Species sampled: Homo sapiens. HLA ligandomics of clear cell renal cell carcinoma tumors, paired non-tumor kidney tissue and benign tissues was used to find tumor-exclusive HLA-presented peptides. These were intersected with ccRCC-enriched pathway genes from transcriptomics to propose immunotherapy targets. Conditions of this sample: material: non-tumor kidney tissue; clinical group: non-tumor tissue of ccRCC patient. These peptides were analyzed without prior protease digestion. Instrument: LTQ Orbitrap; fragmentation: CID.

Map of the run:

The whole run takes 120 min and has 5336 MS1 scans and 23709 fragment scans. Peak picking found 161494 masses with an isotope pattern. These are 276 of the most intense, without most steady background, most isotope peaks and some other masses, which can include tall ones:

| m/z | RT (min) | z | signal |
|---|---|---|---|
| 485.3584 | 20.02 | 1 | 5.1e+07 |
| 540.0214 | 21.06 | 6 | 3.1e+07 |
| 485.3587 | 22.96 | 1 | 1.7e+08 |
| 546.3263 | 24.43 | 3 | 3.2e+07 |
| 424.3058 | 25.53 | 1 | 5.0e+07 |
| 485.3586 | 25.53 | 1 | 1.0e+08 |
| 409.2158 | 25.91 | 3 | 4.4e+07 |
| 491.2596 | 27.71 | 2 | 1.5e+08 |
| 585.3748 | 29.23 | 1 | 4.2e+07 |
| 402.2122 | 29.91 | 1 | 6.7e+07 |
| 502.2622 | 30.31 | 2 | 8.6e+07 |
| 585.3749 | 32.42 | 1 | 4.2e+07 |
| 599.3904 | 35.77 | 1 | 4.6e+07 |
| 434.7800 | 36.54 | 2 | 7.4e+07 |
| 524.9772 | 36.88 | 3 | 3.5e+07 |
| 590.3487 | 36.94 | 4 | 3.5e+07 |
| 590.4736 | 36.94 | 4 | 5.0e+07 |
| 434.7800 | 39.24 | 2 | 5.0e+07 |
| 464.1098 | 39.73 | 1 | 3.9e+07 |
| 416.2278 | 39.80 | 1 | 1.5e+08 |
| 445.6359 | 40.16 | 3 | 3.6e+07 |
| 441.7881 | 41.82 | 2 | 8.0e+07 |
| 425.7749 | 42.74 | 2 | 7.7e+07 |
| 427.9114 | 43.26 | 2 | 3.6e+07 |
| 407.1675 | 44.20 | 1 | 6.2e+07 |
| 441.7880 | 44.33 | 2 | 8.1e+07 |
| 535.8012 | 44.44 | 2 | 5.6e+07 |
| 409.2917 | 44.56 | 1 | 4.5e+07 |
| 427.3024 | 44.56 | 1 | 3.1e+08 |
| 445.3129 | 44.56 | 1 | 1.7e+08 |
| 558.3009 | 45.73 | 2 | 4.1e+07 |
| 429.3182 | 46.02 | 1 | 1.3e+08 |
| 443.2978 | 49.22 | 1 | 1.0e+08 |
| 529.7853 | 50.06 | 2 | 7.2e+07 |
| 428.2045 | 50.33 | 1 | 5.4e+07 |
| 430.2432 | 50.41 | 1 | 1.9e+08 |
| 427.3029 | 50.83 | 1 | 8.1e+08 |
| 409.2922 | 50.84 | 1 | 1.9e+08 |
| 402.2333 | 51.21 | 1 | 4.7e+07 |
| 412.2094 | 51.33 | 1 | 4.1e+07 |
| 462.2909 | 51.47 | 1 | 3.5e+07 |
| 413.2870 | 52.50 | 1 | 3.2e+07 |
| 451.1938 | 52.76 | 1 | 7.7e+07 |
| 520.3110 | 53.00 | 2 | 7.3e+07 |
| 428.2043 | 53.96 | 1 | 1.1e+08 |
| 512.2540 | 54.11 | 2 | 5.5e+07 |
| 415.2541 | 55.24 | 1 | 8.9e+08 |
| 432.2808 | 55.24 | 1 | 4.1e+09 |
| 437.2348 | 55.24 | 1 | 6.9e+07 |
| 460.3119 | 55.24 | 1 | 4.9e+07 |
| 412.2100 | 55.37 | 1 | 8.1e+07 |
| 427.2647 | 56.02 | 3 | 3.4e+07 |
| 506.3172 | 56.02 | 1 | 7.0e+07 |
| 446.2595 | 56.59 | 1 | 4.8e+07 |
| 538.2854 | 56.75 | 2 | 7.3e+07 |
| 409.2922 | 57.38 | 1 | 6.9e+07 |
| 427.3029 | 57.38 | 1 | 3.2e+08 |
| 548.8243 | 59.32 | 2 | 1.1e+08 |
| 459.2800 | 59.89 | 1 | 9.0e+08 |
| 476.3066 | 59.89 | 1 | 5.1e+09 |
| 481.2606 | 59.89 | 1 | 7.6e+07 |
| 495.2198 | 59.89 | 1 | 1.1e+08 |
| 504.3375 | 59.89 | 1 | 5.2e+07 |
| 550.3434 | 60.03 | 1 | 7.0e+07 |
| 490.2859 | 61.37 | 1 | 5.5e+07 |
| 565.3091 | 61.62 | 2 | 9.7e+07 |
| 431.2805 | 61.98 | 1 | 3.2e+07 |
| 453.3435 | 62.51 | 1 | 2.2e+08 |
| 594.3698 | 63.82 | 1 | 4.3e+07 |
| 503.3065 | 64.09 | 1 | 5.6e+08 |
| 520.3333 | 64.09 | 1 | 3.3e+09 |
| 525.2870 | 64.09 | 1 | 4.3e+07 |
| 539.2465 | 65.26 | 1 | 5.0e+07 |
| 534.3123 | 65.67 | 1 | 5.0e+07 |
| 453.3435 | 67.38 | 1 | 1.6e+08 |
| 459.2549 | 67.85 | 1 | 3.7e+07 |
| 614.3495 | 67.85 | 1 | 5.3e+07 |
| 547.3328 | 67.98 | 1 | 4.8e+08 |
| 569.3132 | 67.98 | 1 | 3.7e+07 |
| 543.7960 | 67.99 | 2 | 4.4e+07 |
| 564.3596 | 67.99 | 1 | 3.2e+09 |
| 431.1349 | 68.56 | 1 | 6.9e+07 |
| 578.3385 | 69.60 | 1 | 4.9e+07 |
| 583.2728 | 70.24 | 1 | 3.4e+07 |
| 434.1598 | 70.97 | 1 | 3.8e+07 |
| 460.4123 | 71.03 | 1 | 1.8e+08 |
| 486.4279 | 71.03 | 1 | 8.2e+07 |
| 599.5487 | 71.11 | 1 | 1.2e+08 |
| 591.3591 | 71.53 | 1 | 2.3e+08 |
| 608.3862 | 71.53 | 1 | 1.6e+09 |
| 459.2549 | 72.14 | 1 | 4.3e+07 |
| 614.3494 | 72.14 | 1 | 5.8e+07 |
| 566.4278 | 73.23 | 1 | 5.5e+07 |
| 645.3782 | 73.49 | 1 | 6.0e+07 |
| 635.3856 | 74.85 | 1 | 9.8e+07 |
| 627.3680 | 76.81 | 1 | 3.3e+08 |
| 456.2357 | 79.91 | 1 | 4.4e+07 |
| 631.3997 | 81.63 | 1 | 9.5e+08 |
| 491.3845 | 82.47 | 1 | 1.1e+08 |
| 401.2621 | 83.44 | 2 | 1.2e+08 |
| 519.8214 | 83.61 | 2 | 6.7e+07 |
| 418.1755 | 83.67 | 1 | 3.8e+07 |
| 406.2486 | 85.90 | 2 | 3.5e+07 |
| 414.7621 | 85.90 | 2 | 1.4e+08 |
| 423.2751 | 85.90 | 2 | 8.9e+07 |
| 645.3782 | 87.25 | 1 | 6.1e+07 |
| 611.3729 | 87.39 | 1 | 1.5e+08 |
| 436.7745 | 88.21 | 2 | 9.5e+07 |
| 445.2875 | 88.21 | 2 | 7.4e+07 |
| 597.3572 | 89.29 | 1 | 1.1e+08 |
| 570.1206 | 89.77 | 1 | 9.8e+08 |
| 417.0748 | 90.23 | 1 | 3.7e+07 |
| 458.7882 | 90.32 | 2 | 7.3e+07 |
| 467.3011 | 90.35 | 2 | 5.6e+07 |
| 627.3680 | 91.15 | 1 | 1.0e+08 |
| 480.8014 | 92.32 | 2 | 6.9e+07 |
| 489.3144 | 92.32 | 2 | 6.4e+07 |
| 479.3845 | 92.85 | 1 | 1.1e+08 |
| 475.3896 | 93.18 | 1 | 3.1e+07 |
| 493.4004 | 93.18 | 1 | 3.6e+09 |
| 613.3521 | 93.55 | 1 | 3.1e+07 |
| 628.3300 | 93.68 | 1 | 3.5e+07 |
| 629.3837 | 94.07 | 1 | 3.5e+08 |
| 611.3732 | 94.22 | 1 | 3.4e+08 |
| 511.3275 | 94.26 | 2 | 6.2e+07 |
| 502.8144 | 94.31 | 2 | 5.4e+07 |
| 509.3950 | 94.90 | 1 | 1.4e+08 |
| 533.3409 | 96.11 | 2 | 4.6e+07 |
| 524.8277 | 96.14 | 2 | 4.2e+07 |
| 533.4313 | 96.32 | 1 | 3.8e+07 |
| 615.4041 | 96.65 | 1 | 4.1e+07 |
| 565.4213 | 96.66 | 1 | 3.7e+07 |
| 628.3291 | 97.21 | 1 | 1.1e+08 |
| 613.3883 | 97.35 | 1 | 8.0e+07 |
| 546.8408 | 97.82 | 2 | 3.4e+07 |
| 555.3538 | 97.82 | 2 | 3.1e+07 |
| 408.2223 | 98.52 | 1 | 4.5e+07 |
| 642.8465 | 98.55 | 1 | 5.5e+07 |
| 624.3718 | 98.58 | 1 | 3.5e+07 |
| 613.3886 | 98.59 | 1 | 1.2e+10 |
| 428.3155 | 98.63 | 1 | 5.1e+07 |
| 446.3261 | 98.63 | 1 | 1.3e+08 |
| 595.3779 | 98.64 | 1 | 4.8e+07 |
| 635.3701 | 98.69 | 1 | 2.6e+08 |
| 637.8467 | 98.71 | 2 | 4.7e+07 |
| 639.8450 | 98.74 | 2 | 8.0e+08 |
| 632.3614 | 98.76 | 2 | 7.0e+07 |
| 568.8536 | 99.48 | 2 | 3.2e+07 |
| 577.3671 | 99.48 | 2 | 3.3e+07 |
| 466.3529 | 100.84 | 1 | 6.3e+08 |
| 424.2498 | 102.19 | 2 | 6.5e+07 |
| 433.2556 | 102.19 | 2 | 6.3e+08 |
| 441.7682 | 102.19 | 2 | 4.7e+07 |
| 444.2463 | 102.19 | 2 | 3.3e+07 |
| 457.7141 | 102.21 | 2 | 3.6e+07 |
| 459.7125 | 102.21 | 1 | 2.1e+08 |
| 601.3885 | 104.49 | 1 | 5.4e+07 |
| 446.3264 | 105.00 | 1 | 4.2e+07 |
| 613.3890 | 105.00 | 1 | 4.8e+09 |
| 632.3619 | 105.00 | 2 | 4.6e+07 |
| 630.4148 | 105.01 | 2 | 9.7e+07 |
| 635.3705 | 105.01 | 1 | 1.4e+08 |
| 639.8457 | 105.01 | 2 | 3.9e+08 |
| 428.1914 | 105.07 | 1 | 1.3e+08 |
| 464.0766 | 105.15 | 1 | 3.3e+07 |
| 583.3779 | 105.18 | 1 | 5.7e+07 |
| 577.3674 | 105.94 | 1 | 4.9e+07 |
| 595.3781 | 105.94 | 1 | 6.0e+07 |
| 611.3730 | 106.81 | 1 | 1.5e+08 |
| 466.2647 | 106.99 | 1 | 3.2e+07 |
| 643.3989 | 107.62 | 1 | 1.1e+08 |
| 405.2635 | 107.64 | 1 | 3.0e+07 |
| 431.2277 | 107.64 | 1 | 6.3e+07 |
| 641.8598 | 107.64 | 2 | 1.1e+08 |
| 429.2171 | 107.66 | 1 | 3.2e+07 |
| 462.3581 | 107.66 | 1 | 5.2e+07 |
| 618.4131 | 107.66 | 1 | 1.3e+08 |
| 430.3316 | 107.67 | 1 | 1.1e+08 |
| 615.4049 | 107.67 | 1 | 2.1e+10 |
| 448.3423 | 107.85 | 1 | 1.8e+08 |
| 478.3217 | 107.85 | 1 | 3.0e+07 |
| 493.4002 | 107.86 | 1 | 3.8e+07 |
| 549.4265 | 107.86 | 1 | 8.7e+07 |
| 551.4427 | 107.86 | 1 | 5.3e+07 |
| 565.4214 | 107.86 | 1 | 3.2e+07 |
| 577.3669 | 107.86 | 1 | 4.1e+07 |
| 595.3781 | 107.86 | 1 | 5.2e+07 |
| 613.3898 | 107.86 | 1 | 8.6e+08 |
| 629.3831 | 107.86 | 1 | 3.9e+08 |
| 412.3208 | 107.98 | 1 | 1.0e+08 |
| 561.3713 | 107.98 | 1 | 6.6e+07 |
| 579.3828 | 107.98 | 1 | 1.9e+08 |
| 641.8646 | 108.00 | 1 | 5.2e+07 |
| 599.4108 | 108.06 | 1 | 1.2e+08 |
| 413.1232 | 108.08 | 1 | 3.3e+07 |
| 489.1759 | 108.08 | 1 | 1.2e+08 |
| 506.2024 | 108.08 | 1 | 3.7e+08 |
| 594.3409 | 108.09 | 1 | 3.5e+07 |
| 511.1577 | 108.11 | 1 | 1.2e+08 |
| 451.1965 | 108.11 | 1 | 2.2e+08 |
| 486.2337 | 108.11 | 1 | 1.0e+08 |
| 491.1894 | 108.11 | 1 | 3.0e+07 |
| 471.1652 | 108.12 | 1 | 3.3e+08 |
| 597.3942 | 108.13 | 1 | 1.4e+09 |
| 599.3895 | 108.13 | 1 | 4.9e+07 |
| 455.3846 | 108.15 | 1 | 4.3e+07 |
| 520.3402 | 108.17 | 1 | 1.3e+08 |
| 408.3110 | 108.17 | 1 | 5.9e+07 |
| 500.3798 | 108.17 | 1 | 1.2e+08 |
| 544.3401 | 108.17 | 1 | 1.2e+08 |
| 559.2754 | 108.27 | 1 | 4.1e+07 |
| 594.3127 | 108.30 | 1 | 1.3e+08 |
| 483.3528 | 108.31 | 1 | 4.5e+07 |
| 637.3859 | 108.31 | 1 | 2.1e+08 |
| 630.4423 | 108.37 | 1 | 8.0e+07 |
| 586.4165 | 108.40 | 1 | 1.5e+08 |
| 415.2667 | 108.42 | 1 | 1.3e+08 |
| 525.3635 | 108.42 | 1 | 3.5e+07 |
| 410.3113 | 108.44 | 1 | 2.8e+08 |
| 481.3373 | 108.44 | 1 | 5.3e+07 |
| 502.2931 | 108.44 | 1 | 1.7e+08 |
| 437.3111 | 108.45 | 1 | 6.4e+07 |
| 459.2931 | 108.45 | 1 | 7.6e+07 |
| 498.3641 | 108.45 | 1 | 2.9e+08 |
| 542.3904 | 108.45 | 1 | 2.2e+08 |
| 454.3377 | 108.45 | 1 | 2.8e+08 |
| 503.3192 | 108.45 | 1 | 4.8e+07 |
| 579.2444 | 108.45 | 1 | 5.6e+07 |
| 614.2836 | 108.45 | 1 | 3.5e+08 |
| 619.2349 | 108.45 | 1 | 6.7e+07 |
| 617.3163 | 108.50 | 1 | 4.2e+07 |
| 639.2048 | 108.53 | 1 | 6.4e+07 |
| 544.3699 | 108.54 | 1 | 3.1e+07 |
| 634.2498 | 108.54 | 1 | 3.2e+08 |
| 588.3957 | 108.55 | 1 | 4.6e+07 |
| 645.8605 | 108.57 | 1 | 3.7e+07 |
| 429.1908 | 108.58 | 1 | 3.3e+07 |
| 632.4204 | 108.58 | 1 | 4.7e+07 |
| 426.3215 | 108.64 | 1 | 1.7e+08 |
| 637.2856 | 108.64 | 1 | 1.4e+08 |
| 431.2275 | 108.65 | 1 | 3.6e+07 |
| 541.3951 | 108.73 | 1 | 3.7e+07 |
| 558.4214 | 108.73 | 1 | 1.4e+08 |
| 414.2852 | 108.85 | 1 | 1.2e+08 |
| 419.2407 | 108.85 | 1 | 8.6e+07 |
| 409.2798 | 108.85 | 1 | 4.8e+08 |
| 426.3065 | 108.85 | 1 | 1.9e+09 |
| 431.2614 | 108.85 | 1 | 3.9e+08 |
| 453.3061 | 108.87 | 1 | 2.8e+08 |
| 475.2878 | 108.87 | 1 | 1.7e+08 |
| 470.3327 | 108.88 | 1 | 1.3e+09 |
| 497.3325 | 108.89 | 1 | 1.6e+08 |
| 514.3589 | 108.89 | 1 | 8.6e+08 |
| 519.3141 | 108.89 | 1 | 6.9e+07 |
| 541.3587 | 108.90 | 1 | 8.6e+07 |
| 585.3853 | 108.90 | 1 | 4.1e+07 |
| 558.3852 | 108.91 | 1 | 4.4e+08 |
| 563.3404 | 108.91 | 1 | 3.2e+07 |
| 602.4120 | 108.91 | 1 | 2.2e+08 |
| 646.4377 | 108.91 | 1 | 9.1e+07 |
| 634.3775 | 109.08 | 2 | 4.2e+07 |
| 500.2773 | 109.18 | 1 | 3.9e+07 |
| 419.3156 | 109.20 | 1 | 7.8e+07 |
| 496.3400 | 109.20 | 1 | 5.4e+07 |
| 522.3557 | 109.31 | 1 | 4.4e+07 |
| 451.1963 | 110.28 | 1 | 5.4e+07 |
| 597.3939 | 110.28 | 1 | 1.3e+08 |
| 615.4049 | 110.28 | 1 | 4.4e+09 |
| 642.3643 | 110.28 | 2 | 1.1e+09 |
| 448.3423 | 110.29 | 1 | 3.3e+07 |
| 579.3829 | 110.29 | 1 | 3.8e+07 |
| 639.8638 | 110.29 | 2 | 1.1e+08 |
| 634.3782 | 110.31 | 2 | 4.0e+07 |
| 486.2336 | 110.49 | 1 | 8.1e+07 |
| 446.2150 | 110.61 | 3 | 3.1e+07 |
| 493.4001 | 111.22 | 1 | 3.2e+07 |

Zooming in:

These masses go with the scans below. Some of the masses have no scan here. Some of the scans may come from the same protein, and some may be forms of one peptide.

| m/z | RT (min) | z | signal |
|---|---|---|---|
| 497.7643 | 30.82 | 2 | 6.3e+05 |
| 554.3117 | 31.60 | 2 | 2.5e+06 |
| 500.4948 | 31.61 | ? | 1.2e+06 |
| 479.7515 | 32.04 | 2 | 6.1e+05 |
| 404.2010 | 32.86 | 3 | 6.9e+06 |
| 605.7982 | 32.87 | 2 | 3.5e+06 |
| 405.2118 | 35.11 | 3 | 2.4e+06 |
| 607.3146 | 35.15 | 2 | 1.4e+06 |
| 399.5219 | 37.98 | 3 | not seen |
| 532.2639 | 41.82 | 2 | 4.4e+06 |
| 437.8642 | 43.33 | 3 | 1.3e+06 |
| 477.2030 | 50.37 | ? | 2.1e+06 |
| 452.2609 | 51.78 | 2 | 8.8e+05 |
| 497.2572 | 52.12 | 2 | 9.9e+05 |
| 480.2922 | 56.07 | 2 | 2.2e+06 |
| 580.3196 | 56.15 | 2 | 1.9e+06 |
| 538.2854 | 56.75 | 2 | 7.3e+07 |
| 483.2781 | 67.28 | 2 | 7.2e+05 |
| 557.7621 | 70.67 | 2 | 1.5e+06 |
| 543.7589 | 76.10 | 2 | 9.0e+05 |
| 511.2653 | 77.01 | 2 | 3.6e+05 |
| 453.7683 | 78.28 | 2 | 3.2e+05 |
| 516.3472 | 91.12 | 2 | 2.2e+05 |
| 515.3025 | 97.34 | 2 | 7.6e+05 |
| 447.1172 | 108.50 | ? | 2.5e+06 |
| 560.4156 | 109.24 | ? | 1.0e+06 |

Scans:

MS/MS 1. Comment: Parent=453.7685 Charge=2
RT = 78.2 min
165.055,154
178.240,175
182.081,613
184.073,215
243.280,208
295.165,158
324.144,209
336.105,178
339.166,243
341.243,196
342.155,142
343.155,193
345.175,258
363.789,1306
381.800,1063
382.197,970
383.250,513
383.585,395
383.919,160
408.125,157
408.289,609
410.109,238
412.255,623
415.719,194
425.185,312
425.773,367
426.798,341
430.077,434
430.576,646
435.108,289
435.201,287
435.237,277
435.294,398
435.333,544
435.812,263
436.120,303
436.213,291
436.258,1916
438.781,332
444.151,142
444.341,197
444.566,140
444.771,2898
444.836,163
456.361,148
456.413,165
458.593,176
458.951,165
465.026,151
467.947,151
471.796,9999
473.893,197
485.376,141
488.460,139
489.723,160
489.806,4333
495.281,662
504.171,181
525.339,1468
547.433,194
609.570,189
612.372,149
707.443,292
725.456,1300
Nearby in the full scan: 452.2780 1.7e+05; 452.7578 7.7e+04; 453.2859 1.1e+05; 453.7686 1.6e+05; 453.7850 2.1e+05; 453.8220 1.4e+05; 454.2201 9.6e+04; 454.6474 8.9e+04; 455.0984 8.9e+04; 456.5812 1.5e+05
Candidate: IQAVLSLY, 90%
Peak annotations: 182.081 (y1), 295.165 (y2), 382.197 (y3), 495.281 (y4), 412.255 (b4), 525.339 (b5), 612.372 (b6), 725.456 (b7), 707.443 (b7-H2O)

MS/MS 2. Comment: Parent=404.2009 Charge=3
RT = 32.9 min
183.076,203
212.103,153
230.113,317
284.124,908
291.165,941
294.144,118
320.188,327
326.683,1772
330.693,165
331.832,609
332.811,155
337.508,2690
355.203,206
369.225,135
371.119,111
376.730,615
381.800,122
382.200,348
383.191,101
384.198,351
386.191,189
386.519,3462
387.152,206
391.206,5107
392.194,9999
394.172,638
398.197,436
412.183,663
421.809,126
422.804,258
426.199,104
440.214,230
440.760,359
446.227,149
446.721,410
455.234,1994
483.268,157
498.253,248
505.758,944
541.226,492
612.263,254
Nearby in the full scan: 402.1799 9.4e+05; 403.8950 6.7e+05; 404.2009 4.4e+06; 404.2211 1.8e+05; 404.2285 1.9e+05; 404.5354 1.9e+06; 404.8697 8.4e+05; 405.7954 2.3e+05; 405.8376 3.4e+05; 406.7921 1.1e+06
Candidate: EATQEAFMKR, 99%
Peak annotations: 291.165 (y4++), 326.683 (y5++), 391.206 (y6++), 455.234 (y7++), 505.758 (y8++), 337.508 (y8+++), 382.200 (y6-H2O++), 446.227 (y7-H2O++), 446.721 (y7-NH3++), 183.076 (b2-H2O), 284.124 (b3-H2O), 412.183 (b4-H2O), 541.226 (b5-H2O), 612.263 (b6-H2O), 398.197 (precursor-H2O+++)

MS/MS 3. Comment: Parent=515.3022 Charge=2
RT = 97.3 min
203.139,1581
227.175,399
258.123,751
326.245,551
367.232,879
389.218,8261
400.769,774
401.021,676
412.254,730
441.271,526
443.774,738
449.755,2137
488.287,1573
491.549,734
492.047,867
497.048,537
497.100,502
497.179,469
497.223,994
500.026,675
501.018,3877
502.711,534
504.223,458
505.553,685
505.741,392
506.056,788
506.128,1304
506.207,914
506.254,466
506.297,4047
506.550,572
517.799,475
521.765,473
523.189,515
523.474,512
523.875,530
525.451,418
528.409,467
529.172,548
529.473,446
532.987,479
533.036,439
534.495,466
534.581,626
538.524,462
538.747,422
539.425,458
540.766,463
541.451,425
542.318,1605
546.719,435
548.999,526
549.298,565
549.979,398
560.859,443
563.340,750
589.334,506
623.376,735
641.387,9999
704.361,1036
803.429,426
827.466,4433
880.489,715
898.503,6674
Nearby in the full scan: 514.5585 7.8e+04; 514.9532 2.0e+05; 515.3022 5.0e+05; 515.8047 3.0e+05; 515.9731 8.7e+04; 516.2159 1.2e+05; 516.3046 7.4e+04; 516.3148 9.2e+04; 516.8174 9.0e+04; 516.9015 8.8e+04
Candidate: ILVDTVWAL, 99%
Peak annotations: 203.139 (y2), 389.218 (y3), 488.287 (y4), 589.334 (y5), 704.361 (y6), 803.429 (y7), 227.175 (b2), 326.245 (b3), 441.271 (b4), 542.318 (b5), 641.387 (b6), 827.466 (b7), 898.503 (b8), 623.376 (b6-H2O), 880.489 (b8-H2O), 506.297 (precursor-H2O++), 258.123 (internal WA)

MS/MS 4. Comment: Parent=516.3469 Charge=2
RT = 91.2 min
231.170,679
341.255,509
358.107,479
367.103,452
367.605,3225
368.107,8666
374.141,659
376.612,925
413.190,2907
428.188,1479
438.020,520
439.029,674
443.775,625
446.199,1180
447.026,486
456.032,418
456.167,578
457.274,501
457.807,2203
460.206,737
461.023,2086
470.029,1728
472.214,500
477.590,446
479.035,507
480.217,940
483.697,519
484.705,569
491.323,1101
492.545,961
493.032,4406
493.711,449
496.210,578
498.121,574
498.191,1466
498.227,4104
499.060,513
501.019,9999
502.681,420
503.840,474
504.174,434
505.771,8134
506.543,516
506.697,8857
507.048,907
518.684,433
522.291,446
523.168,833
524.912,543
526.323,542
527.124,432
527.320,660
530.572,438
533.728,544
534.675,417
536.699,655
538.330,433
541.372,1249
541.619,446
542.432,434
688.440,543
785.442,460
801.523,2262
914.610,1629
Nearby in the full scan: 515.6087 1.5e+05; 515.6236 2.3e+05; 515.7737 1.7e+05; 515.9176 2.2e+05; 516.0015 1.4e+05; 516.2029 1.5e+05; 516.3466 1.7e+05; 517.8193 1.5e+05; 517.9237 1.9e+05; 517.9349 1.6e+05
Candidate: KVISLFILV, 90%
Peak annotations: 231.170 (y2), 491.323 (y4), 341.255 (b3), 541.372 (b5), 688.440 (b6), 801.523 (b7), 914.610 (b8), 457.807 (b8++)

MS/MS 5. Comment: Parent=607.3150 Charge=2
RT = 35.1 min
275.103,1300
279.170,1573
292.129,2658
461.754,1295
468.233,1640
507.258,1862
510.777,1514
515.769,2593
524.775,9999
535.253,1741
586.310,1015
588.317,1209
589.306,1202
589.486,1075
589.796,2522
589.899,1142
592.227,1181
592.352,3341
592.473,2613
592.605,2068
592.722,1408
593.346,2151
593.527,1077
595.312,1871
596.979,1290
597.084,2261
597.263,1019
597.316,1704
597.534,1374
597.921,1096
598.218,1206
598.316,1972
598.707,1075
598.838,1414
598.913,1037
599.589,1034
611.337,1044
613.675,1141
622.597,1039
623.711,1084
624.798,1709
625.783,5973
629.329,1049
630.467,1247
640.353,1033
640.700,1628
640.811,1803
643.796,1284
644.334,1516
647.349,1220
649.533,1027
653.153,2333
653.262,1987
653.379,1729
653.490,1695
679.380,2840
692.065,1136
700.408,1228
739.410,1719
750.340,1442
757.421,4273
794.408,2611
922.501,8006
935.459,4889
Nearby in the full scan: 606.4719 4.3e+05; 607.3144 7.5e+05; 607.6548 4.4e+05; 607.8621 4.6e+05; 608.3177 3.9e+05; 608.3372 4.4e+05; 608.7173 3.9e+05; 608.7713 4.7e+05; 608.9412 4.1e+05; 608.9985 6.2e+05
Candidate: YQKDSQGKLF, 99%
Peak annotations: 279.170 (y2), 679.380 (y6), 794.408 (y7), 922.501 (y8), 461.754 (y8++), 292.129 (b2), 535.253 (b4), 750.340 (b6), 935.459 (b8), 468.233 (b8++), 524.775 (b9++), 275.103 (b2-NH3), 515.769 (b9-H2O++), 507.258 (a4)

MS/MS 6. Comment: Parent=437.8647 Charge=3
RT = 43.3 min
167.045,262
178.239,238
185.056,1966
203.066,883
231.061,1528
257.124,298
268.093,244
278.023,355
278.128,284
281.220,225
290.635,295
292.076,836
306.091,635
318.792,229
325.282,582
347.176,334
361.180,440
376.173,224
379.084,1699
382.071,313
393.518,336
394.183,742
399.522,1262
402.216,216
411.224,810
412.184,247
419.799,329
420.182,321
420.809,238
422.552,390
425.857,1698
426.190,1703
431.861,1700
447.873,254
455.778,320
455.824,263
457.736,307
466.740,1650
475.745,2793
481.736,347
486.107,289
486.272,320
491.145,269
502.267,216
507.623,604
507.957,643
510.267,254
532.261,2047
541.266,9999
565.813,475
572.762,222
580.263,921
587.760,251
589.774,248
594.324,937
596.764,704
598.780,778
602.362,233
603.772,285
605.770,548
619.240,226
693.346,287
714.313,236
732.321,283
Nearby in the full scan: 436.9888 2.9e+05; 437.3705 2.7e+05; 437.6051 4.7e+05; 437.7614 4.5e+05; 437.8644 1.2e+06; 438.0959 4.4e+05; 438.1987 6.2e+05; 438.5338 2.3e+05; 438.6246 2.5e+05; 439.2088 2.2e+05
Candidate: DDMEKIWHHT, 99%
Peak annotations: 257.124 (y2), 394.183 (y3), 580.263 (y4), 290.635 (y4++), 693.346 (y5), 347.176 (y5++), 411.224 (y6++), 475.745 (y7++), 541.266 (y8++), 361.180 (y8+++), 598.780 (y9++), 399.522 (y9+++), 231.061 (b2), 491.145 (b4), 619.240 (b5), 732.321 (b6), 596.764 (b9++), 376.173 (y3-H2O), 402.216 (y6-H2O++), 466.740 (y7-H2O++), 532.261 (y8-H2O++), 589.774 (y9-H2O++), 714.313 (b6-H2O), 587.760 (b9-H2O++), 203.066 (a2), 431.861 (precursor-H2O+++), 502.267 (internal MEKI)

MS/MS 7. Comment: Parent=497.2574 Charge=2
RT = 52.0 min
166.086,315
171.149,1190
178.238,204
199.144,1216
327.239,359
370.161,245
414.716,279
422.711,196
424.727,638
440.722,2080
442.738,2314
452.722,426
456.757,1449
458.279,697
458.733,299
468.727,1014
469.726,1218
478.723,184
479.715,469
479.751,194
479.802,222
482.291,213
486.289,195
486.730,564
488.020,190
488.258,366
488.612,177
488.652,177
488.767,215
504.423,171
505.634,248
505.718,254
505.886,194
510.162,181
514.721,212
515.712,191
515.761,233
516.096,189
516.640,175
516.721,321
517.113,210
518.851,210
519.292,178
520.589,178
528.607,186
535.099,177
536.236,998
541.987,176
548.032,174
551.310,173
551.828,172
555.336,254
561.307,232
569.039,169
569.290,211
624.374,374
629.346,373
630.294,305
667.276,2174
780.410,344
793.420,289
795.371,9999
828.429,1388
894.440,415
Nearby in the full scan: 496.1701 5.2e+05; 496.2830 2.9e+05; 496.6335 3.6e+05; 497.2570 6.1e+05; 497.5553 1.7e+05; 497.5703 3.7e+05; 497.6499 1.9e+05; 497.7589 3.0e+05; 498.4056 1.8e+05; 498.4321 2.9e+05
Candidate: VVKMPSGEF, 99%
Peak annotations: 166.086 (y1), 536.236 (y5), 667.276 (y6), 795.371 (y7), 894.440 (y8), 199.144 (b2), 327.239 (b3), 458.279 (b4), 555.336 (b5), 828.429 (b8), 414.716 (b8++), 171.149 (a2)

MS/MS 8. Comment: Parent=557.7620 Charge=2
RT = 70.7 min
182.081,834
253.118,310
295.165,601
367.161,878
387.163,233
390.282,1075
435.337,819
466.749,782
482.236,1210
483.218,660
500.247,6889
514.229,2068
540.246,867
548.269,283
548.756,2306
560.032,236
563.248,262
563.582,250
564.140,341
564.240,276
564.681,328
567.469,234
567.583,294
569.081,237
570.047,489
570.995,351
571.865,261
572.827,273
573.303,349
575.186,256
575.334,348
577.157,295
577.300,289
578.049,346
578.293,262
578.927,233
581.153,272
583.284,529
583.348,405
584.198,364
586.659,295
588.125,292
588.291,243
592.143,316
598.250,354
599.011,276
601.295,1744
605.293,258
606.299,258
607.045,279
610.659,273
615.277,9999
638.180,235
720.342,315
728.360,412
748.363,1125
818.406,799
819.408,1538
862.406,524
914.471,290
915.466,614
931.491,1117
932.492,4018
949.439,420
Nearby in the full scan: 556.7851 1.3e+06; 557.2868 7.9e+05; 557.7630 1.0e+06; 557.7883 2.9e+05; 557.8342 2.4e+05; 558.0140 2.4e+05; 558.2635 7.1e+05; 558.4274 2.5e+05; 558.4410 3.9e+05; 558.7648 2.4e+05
Candidate: GQNSLTFNSF, 99%
Peak annotations: 253.118 (y2), 367.161 (y3), 514.229 (y4), 615.277 (y5), 728.360 (y6), 387.163 (b4), 500.247 (b5), 601.295 (b6), 748.363 (b7), 862.406 (b8), 949.439 (b9), 598.250 (y5-NH3), 482.236 (b5-H2O), 483.218 (b5-NH3), 583.284 (b6-H2O), 573.303 (a6), 548.756 (precursor-H2O++)

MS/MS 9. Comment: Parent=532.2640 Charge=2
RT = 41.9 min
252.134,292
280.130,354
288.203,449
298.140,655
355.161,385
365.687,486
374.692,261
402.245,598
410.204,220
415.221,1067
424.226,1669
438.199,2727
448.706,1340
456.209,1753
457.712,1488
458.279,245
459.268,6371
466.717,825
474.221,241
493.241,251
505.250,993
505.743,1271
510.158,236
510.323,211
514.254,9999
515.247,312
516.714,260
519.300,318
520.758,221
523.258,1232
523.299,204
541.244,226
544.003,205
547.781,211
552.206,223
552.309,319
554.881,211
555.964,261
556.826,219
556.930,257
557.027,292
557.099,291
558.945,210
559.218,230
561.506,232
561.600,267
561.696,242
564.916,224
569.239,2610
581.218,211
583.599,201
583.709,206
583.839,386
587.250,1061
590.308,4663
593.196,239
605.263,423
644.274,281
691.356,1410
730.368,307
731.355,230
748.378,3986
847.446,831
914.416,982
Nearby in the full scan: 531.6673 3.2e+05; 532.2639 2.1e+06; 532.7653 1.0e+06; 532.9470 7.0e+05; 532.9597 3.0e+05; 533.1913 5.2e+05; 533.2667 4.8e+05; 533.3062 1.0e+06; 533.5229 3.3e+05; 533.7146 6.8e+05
Candidate: ESVGTMGNRL, 99%
Peak annotations: 288.203 (y2), 402.245 (y3), 459.268 (y4), 590.308 (y5), 691.356 (y6), 748.378 (y7), 374.692 (y7++), 847.446 (y8), 424.226 (y8++), 474.221 (b5), 605.263 (b6), 466.717 (b9++), 730.368 (y7-H2O), 731.355 (y7-NH3), 365.687 (y7-H2O++), 415.221 (y8-H2O++), 298.140 (b3-H2O), 355.161 (b4-H2O), 456.209 (b5-H2O), 587.250 (b6-H2O), 644.274 (b7-H2O), 914.416 (b9-H2O), 457.712 (b9-H2O++), 523.258 (precursor-H2O++)

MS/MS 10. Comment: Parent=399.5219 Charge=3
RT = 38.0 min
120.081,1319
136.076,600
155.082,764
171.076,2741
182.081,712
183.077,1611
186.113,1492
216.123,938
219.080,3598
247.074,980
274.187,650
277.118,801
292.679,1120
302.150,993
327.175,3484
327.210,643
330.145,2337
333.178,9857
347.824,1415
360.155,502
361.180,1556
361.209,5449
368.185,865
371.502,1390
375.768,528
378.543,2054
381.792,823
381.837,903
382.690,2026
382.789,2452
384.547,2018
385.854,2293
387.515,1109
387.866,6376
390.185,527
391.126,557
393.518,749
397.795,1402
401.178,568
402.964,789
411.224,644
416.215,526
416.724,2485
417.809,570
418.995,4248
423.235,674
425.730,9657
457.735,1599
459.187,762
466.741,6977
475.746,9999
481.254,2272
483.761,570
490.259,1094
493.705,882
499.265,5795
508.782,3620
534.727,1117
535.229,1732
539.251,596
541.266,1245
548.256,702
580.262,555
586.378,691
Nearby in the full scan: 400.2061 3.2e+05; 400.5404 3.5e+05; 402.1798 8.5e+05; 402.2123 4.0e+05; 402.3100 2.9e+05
Compared with scan 6, the neutral mass is about 115.03 Da lighter. The peaks in common include scan 6's y4, y6++, y7++, y8++ and y8+++. Shifted by that mass, divided by the ion's charge: that scan's b9++ to 539.251 (b8++ here).
Candidate: DMEKIWHHT, 95%
Peak annotations: 580.262 (y4), 411.224 (y6++), 475.746 (y7++), 541.266 (y8++), 361.180 (y8+++), 247.074 (b2), 539.251 (b8++), 466.741 (y7-H2O++), 219.080 (a2), 393.518 (precursor-H2O+++)

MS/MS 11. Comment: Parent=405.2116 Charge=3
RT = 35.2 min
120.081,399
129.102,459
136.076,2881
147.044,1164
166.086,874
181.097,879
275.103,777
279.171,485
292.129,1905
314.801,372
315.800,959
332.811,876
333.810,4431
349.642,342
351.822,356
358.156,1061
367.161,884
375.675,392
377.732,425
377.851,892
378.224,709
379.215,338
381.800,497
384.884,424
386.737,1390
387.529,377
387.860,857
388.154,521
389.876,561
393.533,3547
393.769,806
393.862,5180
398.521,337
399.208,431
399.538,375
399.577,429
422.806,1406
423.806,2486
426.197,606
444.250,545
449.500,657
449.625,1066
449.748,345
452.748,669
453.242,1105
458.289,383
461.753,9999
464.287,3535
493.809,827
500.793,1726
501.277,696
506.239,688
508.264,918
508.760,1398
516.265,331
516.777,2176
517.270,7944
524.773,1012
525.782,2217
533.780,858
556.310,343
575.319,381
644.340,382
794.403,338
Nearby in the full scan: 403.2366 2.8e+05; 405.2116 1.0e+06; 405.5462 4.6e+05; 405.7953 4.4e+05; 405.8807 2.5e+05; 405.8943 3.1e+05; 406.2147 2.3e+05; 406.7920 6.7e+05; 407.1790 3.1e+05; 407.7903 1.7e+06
The same neutral mass as scan 5, at another charge and at about the same time. Shared peaks include scan 5's b2, b9++, y2, y7 and y8++.
Candidate: YQKDSQGKLF, 99%
Peak annotations: 166.086 (y1), 279.171 (y2), 464.287 (y4), 794.403 (y7), 461.753 (y8++), 525.782 (y9++), 292.129 (b2), 375.675 (b6++), 524.773 (b9++), 575.319 (y5-NH3), 452.748 (y8-H2O++), 453.242 (y8-NH3++), 516.777 (y9-H2O++), 517.270 (y9-NH3++), 275.103 (b2-NH3), 367.161 (b6-NH3++), 516.265 (b9-NH3++), 399.208 (precursor-H2O+++), 399.538 (precursor-NH3+++), 120.081 (Imm-F), 136.076 (Imm-Y)

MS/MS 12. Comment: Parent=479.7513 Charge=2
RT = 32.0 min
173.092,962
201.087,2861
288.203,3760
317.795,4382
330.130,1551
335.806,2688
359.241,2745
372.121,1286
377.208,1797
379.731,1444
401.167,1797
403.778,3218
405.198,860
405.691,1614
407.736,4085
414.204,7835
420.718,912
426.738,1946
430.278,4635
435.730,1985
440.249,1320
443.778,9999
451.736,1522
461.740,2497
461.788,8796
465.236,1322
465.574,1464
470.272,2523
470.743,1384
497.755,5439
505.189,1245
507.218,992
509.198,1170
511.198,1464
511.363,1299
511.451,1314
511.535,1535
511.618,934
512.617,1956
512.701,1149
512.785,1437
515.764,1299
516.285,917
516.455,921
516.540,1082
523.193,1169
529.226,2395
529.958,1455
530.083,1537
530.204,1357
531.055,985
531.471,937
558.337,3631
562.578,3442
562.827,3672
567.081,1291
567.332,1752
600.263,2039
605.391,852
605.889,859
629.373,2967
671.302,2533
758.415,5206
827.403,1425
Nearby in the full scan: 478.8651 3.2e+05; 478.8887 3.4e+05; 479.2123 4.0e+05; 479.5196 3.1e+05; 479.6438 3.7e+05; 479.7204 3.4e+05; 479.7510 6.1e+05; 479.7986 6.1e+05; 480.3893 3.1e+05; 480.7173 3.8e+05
Candidate: AEEAQAARL, 99%
Peak annotations: 288.203 (y2), 359.241 (y3), 430.278 (y4), 558.337 (y5), 629.373 (y6), 758.415 (y7), 201.087 (b2), 330.130 (b3), 401.167 (b4), 529.226 (b5), 600.263 (b6), 671.302 (b7), 827.403 (b8), 414.204 (b8++), 405.198 (b8-H2O++), 405.691 (b8-NH3++), 173.092 (a2), 470.743 (precursor-H2O++)

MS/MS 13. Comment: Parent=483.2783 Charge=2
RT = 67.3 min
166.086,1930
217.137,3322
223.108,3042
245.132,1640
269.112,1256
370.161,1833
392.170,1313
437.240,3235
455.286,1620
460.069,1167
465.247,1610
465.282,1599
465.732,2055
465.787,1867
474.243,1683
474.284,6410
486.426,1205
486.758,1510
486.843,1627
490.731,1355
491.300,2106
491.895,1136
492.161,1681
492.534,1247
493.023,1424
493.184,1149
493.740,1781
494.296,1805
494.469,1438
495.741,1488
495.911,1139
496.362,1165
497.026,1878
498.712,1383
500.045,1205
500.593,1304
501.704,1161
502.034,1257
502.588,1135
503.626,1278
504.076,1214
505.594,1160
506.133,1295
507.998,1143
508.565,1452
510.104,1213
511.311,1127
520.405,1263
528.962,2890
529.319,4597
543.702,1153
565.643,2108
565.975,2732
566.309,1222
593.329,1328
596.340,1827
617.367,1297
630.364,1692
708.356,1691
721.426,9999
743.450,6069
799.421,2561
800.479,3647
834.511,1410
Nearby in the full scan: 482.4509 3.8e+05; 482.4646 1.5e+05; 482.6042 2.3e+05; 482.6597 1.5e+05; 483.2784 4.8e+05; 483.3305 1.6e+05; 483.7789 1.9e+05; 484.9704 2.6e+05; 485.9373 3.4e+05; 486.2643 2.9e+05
Candidate: MIKGVTLGF, 99%
Peak annotations: 166.086 (y1), 223.108 (y2), 437.240 (y4), 593.329 (y6), 721.426 (y7), 834.511 (y8), 245.132 (b2), 529.319 (b5), 630.364 (b6), 743.450 (b7), 800.479 (b8), 511.311 (b5-H2O), 217.137 (a2)

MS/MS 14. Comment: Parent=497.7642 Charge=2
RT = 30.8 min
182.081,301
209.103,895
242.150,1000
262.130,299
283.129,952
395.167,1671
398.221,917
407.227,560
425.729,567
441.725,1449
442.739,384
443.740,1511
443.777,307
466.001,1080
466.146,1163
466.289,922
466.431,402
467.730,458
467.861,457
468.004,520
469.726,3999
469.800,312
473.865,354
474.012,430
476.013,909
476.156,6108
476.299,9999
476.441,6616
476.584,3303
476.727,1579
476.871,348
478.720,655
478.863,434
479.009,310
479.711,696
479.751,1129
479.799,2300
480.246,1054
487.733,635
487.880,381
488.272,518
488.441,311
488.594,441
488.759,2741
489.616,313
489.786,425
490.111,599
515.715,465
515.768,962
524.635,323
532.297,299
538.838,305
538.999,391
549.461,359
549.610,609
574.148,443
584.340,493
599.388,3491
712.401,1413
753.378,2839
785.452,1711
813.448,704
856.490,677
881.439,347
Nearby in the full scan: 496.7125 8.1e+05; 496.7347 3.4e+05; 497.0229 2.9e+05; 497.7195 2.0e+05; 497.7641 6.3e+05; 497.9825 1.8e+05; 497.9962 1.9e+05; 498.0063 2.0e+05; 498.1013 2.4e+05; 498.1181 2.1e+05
Candidate: IQKDVQTY, 95%
Peak annotations: 182.081 (y1), 283.129 (y2), 753.378 (y6), 881.439 (y7), 242.150 (b2), 584.340 (b5), 712.401 (b6), 813.448 (b7), 407.227 (b7++), 398.221 (b7-H2O++), 488.759 (precursor-H2O++)
Probable co-eluting peptide: HAADPIITR/2 at m/z 497.28, with 209.103 (b2), 395.167 (b4), 599.388 (y5), 785.452 (y7), 856.490 (y8)

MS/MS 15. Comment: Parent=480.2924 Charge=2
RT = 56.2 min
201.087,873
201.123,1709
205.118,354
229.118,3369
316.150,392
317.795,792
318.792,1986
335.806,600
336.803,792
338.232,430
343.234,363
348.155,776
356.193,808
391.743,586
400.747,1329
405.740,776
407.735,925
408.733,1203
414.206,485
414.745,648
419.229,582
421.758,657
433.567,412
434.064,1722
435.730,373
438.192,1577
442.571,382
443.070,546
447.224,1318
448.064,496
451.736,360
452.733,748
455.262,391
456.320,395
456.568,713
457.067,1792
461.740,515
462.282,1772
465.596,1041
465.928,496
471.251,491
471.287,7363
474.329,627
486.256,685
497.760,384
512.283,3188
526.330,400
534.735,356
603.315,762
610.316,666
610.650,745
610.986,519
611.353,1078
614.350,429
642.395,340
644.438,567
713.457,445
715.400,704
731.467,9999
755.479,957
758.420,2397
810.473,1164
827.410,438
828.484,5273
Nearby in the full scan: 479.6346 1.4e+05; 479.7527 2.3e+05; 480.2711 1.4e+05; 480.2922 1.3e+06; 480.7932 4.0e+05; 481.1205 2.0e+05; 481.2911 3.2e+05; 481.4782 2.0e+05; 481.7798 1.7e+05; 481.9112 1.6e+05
Candidate: VESGLKTIL, 99%
Peak annotations: 474.329 (y4), 644.438 (y6), 731.467 (y7), 229.118 (b2), 316.150 (b3), 486.256 (b5), 614.350 (b6), 715.400 (b7), 828.484 (b8), 414.745 (b8++), 456.320 (y4-H2O), 713.457 (y7-H2O), 810.473 (b8-H2O), 405.740 (b8-H2O++), 201.123 (a2), 471.287 (precursor-H2O++), 343.234 (internal LKT)

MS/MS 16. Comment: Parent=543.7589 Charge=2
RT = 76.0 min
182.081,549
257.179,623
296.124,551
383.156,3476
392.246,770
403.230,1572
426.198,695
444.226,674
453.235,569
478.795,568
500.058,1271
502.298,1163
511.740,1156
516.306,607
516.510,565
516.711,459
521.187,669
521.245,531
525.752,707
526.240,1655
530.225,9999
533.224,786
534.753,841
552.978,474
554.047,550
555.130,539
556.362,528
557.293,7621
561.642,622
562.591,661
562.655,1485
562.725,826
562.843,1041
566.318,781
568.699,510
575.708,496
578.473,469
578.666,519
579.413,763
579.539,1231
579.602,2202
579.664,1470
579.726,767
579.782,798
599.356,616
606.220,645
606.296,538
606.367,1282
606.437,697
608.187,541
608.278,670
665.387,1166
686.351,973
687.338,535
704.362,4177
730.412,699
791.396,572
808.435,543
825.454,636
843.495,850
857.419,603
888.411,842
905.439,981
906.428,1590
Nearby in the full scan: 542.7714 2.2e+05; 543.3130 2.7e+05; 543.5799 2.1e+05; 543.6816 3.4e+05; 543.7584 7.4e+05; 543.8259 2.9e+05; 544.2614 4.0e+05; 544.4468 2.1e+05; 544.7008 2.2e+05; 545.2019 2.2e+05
Candidate: EISNIFSNY, 99%
Peak annotations: 182.081 (y1), 296.124 (y2), 383.156 (y3), 530.225 (y4), 557.293 (b5), 704.362 (b6), 791.396 (b7), 905.439 (b8), 426.198 (b4-H2O), 686.351 (b6-H2O), 687.338 (b6-NH3), 888.411 (b8-NH3), 534.753 (precursor-H2O++)

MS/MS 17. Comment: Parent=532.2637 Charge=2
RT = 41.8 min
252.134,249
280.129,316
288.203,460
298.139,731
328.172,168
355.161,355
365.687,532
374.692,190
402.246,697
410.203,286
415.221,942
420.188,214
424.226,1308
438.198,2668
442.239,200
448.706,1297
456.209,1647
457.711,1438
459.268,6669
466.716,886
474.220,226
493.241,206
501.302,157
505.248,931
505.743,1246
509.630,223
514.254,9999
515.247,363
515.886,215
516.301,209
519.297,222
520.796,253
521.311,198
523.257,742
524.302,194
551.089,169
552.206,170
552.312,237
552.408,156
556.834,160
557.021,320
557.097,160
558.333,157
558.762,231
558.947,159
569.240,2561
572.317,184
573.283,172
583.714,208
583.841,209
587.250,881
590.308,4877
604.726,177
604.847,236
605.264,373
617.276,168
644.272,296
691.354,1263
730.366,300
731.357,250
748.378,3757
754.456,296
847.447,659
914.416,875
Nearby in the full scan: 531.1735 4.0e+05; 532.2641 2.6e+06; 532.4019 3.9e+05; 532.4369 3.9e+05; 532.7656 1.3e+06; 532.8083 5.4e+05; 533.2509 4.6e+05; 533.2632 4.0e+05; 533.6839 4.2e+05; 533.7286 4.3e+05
The same precursor as scan 9 and at about the same time. The peaks in common include scan 9's y3, y4, y5, y6, y7, y7++, y8 and y8++.
Candidate: ESVGTMGNRL, 99%
Peak annotations: 288.203 (y2), 402.246 (y3), 459.268 (y4), 590.308 (y5), 691.354 (y6), 748.378 (y7), 374.692 (y7++), 847.447 (y8), 424.226 (y8++), 474.220 (b5), 605.264 (b6), 466.716 (b9++), 442.239 (y4-NH3), 573.283 (y5-NH3), 730.366 (y7-H2O), 731.357 (y7-NH3), 365.687 (y7-H2O++), 415.221 (y8-H2O++), 298.139 (b3-H2O), 355.161 (b4-H2O), 456.209 (b5-H2O), 587.250 (b6-H2O), 644.272 (b7-H2O), 914.416 (b9-H2O), 457.711 (b9-H2O++), 523.257 (precursor-H2O++), 328.172 (internal GNR)

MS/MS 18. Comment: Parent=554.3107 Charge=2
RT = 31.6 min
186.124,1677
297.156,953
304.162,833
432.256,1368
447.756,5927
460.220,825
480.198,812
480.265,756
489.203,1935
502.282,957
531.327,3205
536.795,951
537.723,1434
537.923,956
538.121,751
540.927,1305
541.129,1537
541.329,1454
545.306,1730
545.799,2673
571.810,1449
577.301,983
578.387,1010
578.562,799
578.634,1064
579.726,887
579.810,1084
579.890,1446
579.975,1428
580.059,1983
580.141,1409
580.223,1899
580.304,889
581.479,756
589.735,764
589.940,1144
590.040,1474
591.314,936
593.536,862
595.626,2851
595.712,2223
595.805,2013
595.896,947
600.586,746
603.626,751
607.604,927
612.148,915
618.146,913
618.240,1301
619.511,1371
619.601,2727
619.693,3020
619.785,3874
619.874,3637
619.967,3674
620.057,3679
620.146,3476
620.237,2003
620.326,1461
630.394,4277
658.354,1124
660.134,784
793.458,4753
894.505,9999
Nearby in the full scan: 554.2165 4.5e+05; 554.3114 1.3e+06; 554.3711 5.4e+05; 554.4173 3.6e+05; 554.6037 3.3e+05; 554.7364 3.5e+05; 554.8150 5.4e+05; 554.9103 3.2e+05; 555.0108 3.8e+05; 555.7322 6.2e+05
Candidate: NVTYVVKER, 99%
Peak annotations: 304.162 (y2), 432.256 (y3), 531.327 (y4), 630.394 (y5), 793.458 (y6), 894.505 (y7), 447.756 (y7++), 577.301 (b5), 297.156 (b3-H2O), 460.220 (b4-H2O), 658.354 (b6-H2O), 186.124 (a2), 545.306 (precursor-H2O++), 545.799 (precursor-NH3++)

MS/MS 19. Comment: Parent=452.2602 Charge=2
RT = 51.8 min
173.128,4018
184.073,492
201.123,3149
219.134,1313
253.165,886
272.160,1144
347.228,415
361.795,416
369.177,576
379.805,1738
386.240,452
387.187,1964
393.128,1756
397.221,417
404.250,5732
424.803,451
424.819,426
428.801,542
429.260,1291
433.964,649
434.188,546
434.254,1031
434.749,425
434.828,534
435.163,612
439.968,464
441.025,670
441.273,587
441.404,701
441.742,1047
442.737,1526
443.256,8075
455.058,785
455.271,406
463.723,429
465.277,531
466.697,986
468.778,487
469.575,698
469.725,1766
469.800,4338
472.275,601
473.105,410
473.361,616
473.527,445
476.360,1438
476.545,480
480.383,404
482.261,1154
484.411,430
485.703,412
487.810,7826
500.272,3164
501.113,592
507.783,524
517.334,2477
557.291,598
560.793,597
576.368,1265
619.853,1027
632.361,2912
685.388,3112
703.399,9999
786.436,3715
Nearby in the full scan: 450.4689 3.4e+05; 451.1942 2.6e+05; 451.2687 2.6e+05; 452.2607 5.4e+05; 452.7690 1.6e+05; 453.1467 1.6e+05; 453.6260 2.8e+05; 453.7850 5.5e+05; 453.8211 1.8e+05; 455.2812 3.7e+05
Candidate: SLADIGKTV, 99%
Peak annotations: 219.134 (y2), 347.228 (y3), 404.250 (y4), 517.334 (y5), 632.361 (y6), 703.399 (y7), 201.123 (b2), 272.160 (b3), 387.187 (b4), 500.272 (b5), 557.291 (b6), 685.388 (b7), 786.436 (b8), 386.240 (y4-H2O), 369.177 (b4-H2O), 482.261 (b5-H2O), 173.128 (a2), 472.275 (a5), 443.256 (precursor-H2O++)

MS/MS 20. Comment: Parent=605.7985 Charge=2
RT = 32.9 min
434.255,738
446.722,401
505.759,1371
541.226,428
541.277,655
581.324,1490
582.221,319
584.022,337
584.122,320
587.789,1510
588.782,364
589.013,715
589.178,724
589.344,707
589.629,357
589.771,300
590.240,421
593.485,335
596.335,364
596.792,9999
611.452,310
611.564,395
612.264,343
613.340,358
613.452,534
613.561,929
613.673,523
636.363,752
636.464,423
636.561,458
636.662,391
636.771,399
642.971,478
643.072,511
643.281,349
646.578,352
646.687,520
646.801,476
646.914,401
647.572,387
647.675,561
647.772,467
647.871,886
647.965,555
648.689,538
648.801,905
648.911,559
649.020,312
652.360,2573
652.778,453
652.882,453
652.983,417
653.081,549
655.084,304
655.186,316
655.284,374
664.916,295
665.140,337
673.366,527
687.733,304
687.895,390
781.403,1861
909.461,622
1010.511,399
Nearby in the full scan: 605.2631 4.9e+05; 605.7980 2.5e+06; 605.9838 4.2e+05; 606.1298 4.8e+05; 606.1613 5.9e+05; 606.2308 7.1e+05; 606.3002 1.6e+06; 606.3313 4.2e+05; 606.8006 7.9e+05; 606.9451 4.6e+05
Candidate: EATQEAFMKR, 99%
Peak annotations: 434.255 (y3), 581.324 (y4), 652.360 (y5), 781.403 (y6), 909.461 (y7), 1010.511 (y8), 505.759 (y8++), 541.277 (y9++), 446.722 (y7-NH3++), 541.226 (b5-H2O), 612.264 (b6-H2O), 596.792 (precursor-H2O++)

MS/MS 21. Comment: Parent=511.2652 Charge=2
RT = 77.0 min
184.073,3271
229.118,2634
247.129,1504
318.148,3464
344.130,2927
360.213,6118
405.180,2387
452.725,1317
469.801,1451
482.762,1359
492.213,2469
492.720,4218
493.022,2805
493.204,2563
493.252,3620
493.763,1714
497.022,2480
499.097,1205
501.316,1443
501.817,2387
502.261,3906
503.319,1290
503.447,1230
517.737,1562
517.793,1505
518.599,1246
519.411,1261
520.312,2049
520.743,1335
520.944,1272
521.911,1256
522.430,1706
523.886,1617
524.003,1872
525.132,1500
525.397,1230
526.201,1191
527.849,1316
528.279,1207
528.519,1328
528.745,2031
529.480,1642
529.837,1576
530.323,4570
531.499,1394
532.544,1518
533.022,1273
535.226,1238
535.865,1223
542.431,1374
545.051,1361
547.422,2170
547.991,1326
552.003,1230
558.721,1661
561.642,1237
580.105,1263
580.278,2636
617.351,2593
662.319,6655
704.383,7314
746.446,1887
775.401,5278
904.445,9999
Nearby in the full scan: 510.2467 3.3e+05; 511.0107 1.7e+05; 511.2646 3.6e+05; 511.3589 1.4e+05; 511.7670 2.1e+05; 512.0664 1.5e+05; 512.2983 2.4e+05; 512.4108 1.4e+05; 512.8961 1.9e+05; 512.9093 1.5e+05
Candidate: SMVSSGLLEV, 99%
Peak annotations: 247.129 (y2), 360.213 (y3), 530.323 (y5), 617.351 (y6), 704.383 (y7), 318.148 (b3), 405.180 (b4), 492.213 (b5), 662.319 (b7), 775.401 (b8), 904.445 (b9), 229.118 (y2-H2O), 502.261 (precursor-H2O++)

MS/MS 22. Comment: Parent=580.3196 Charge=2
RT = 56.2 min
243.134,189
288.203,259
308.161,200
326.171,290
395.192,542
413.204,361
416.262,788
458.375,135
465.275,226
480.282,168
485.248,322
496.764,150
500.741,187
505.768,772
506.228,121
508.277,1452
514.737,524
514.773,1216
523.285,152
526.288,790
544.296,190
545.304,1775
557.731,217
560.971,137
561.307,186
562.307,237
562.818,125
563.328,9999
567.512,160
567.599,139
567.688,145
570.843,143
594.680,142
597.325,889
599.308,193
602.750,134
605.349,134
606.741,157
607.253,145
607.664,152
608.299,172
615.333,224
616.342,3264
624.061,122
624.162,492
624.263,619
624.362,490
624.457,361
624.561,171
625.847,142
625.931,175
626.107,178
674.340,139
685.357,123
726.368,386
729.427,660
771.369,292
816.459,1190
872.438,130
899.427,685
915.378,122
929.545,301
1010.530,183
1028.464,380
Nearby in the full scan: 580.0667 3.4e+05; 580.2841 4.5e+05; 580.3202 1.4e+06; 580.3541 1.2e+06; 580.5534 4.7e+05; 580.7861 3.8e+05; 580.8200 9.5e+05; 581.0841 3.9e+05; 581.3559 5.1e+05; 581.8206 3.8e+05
Candidate: ETISLAEQRL, 99%
Peak annotations: 288.203 (y2), 416.262 (y3), 545.304 (y4), 616.342 (y5), 729.427 (y6), 816.459 (y7), 929.545 (y8), 465.275 (y8++), 544.296 (b5), 615.333 (b6), 872.438 (b8), 514.773 (b9++), 326.171 (b3-H2O), 413.204 (b4-H2O), 526.288 (b5-H2O), 597.325 (b6-H2O), 726.368 (b7-H2O), 1010.530 (b9-H2O), 505.768 (b9-H2O++), 485.248 (internal AEQR)

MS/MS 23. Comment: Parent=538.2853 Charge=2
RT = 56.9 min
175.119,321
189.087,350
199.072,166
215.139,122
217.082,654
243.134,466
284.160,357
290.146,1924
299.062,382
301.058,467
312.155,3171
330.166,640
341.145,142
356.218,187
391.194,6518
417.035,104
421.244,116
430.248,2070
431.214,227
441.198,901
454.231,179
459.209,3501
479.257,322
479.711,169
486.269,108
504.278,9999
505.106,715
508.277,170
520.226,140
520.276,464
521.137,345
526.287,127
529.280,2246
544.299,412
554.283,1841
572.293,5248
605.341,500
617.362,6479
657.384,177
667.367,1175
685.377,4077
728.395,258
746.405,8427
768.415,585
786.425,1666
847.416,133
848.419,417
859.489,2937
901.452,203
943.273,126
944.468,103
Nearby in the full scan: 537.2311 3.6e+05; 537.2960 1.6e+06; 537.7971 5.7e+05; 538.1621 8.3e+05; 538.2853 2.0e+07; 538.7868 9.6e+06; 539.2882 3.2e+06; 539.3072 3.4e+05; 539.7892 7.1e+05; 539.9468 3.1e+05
Candidate: DTIEIITDR, 99%
Peak annotations: 175.119 (y1), 290.146 (y2), 391.194 (y3), 504.278 (y4), 617.362 (y5), 746.405 (y6), 859.489 (y7), 430.248 (y7++), 217.082 (b2), 330.166 (b3), 459.209 (b4), 572.293 (b5), 685.377 (b6), 786.425 (b7), 901.452 (b8), 486.269 (y4-H2O), 728.395 (y6-H2O), 421.244 (y7-H2O++), 199.072 (b2-H2O), 312.155 (b3-H2O), 441.198 (b4-H2O), 554.283 (b5-H2O), 667.367 (b6-H2O), 768.415 (b7-H2O), 189.087 (a2), 431.214 (a4), 544.299 (a5), 657.384 (a6), 529.280 (precursor-H2O++), 215.139 (internal TI), 243.134 (internal IE), 356.218 (internal IEI)

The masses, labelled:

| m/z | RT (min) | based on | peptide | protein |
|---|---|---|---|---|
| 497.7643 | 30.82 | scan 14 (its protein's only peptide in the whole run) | IQKDVQTY | AS3MT (rests on one peptide) |
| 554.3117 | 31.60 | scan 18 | NVTYVVKER | FLNB |
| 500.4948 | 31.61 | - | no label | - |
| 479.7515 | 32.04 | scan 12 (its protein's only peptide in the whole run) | AEEAQAARL | PRX (rests on one peptide) |
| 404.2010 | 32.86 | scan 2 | EATQEAFMKR | ALDOB |
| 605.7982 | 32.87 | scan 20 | EATQEAFMKR | ALDOB |
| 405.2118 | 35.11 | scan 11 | YQKDSQGKLF | ALDOB |
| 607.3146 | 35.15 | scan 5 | YQKDSQGKLF | ALDOB |
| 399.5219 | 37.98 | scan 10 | DMEKIWHHT | ACTG1 (or a close relative) |
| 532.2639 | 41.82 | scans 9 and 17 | ESVGTMGNRL | ALDOB |
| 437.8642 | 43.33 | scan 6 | DDMEKIWHHT | ACTG1 (or a close relative) |
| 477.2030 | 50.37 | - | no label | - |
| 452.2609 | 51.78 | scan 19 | SLADIGKTV | SLC4A4 |
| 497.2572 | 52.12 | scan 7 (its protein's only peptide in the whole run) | VVKMPSGEF | PCNA (rests on one peptide) |
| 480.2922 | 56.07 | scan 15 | VESGLKTIL | ANXA7 |
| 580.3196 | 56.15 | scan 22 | ETISLAEQRL | SH3BP5 |
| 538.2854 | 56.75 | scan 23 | DTIEIITDR | HNRNPA2B1 |
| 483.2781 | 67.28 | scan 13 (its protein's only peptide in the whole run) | MIKGVTLGF | RPL9 (rests on one peptide) |
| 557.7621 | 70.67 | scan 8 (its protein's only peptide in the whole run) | GQNSLTFNSF | FOXI1 (rests on one peptide) |
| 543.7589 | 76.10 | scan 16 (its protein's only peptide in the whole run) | EISNIFSNY | ELF3 (rests on one peptide) |
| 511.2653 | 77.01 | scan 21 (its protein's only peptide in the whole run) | SMVSSGLLEV | SLC34A1 (rests on one peptide) |
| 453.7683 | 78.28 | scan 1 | IQAVLSLY | ACTG1 (or a close relative) |
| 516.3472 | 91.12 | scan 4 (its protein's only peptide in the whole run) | KVISLFILV | C7 (rests on one peptide) |
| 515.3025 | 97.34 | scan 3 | ILVDTVWAL | KPNA4 (or a close relative) |
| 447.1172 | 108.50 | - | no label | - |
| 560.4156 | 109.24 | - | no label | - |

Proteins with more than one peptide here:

- Scans 1, 6 and 10: 3 peptides of Actin, cytoplasmic 2 (ACTG1, P63261). These scans cover residues 80-89 and 136-143 of its 375 residues. Each could also come from a close relative.
- Scans 2, 5, 9, 11, 17 and 20: 3 peptides of Fructose-bisphosphate aldolase B (ALDOB, P05062). These scans cover residues 35-44, 85-94 and 322-331 of its 364 residues.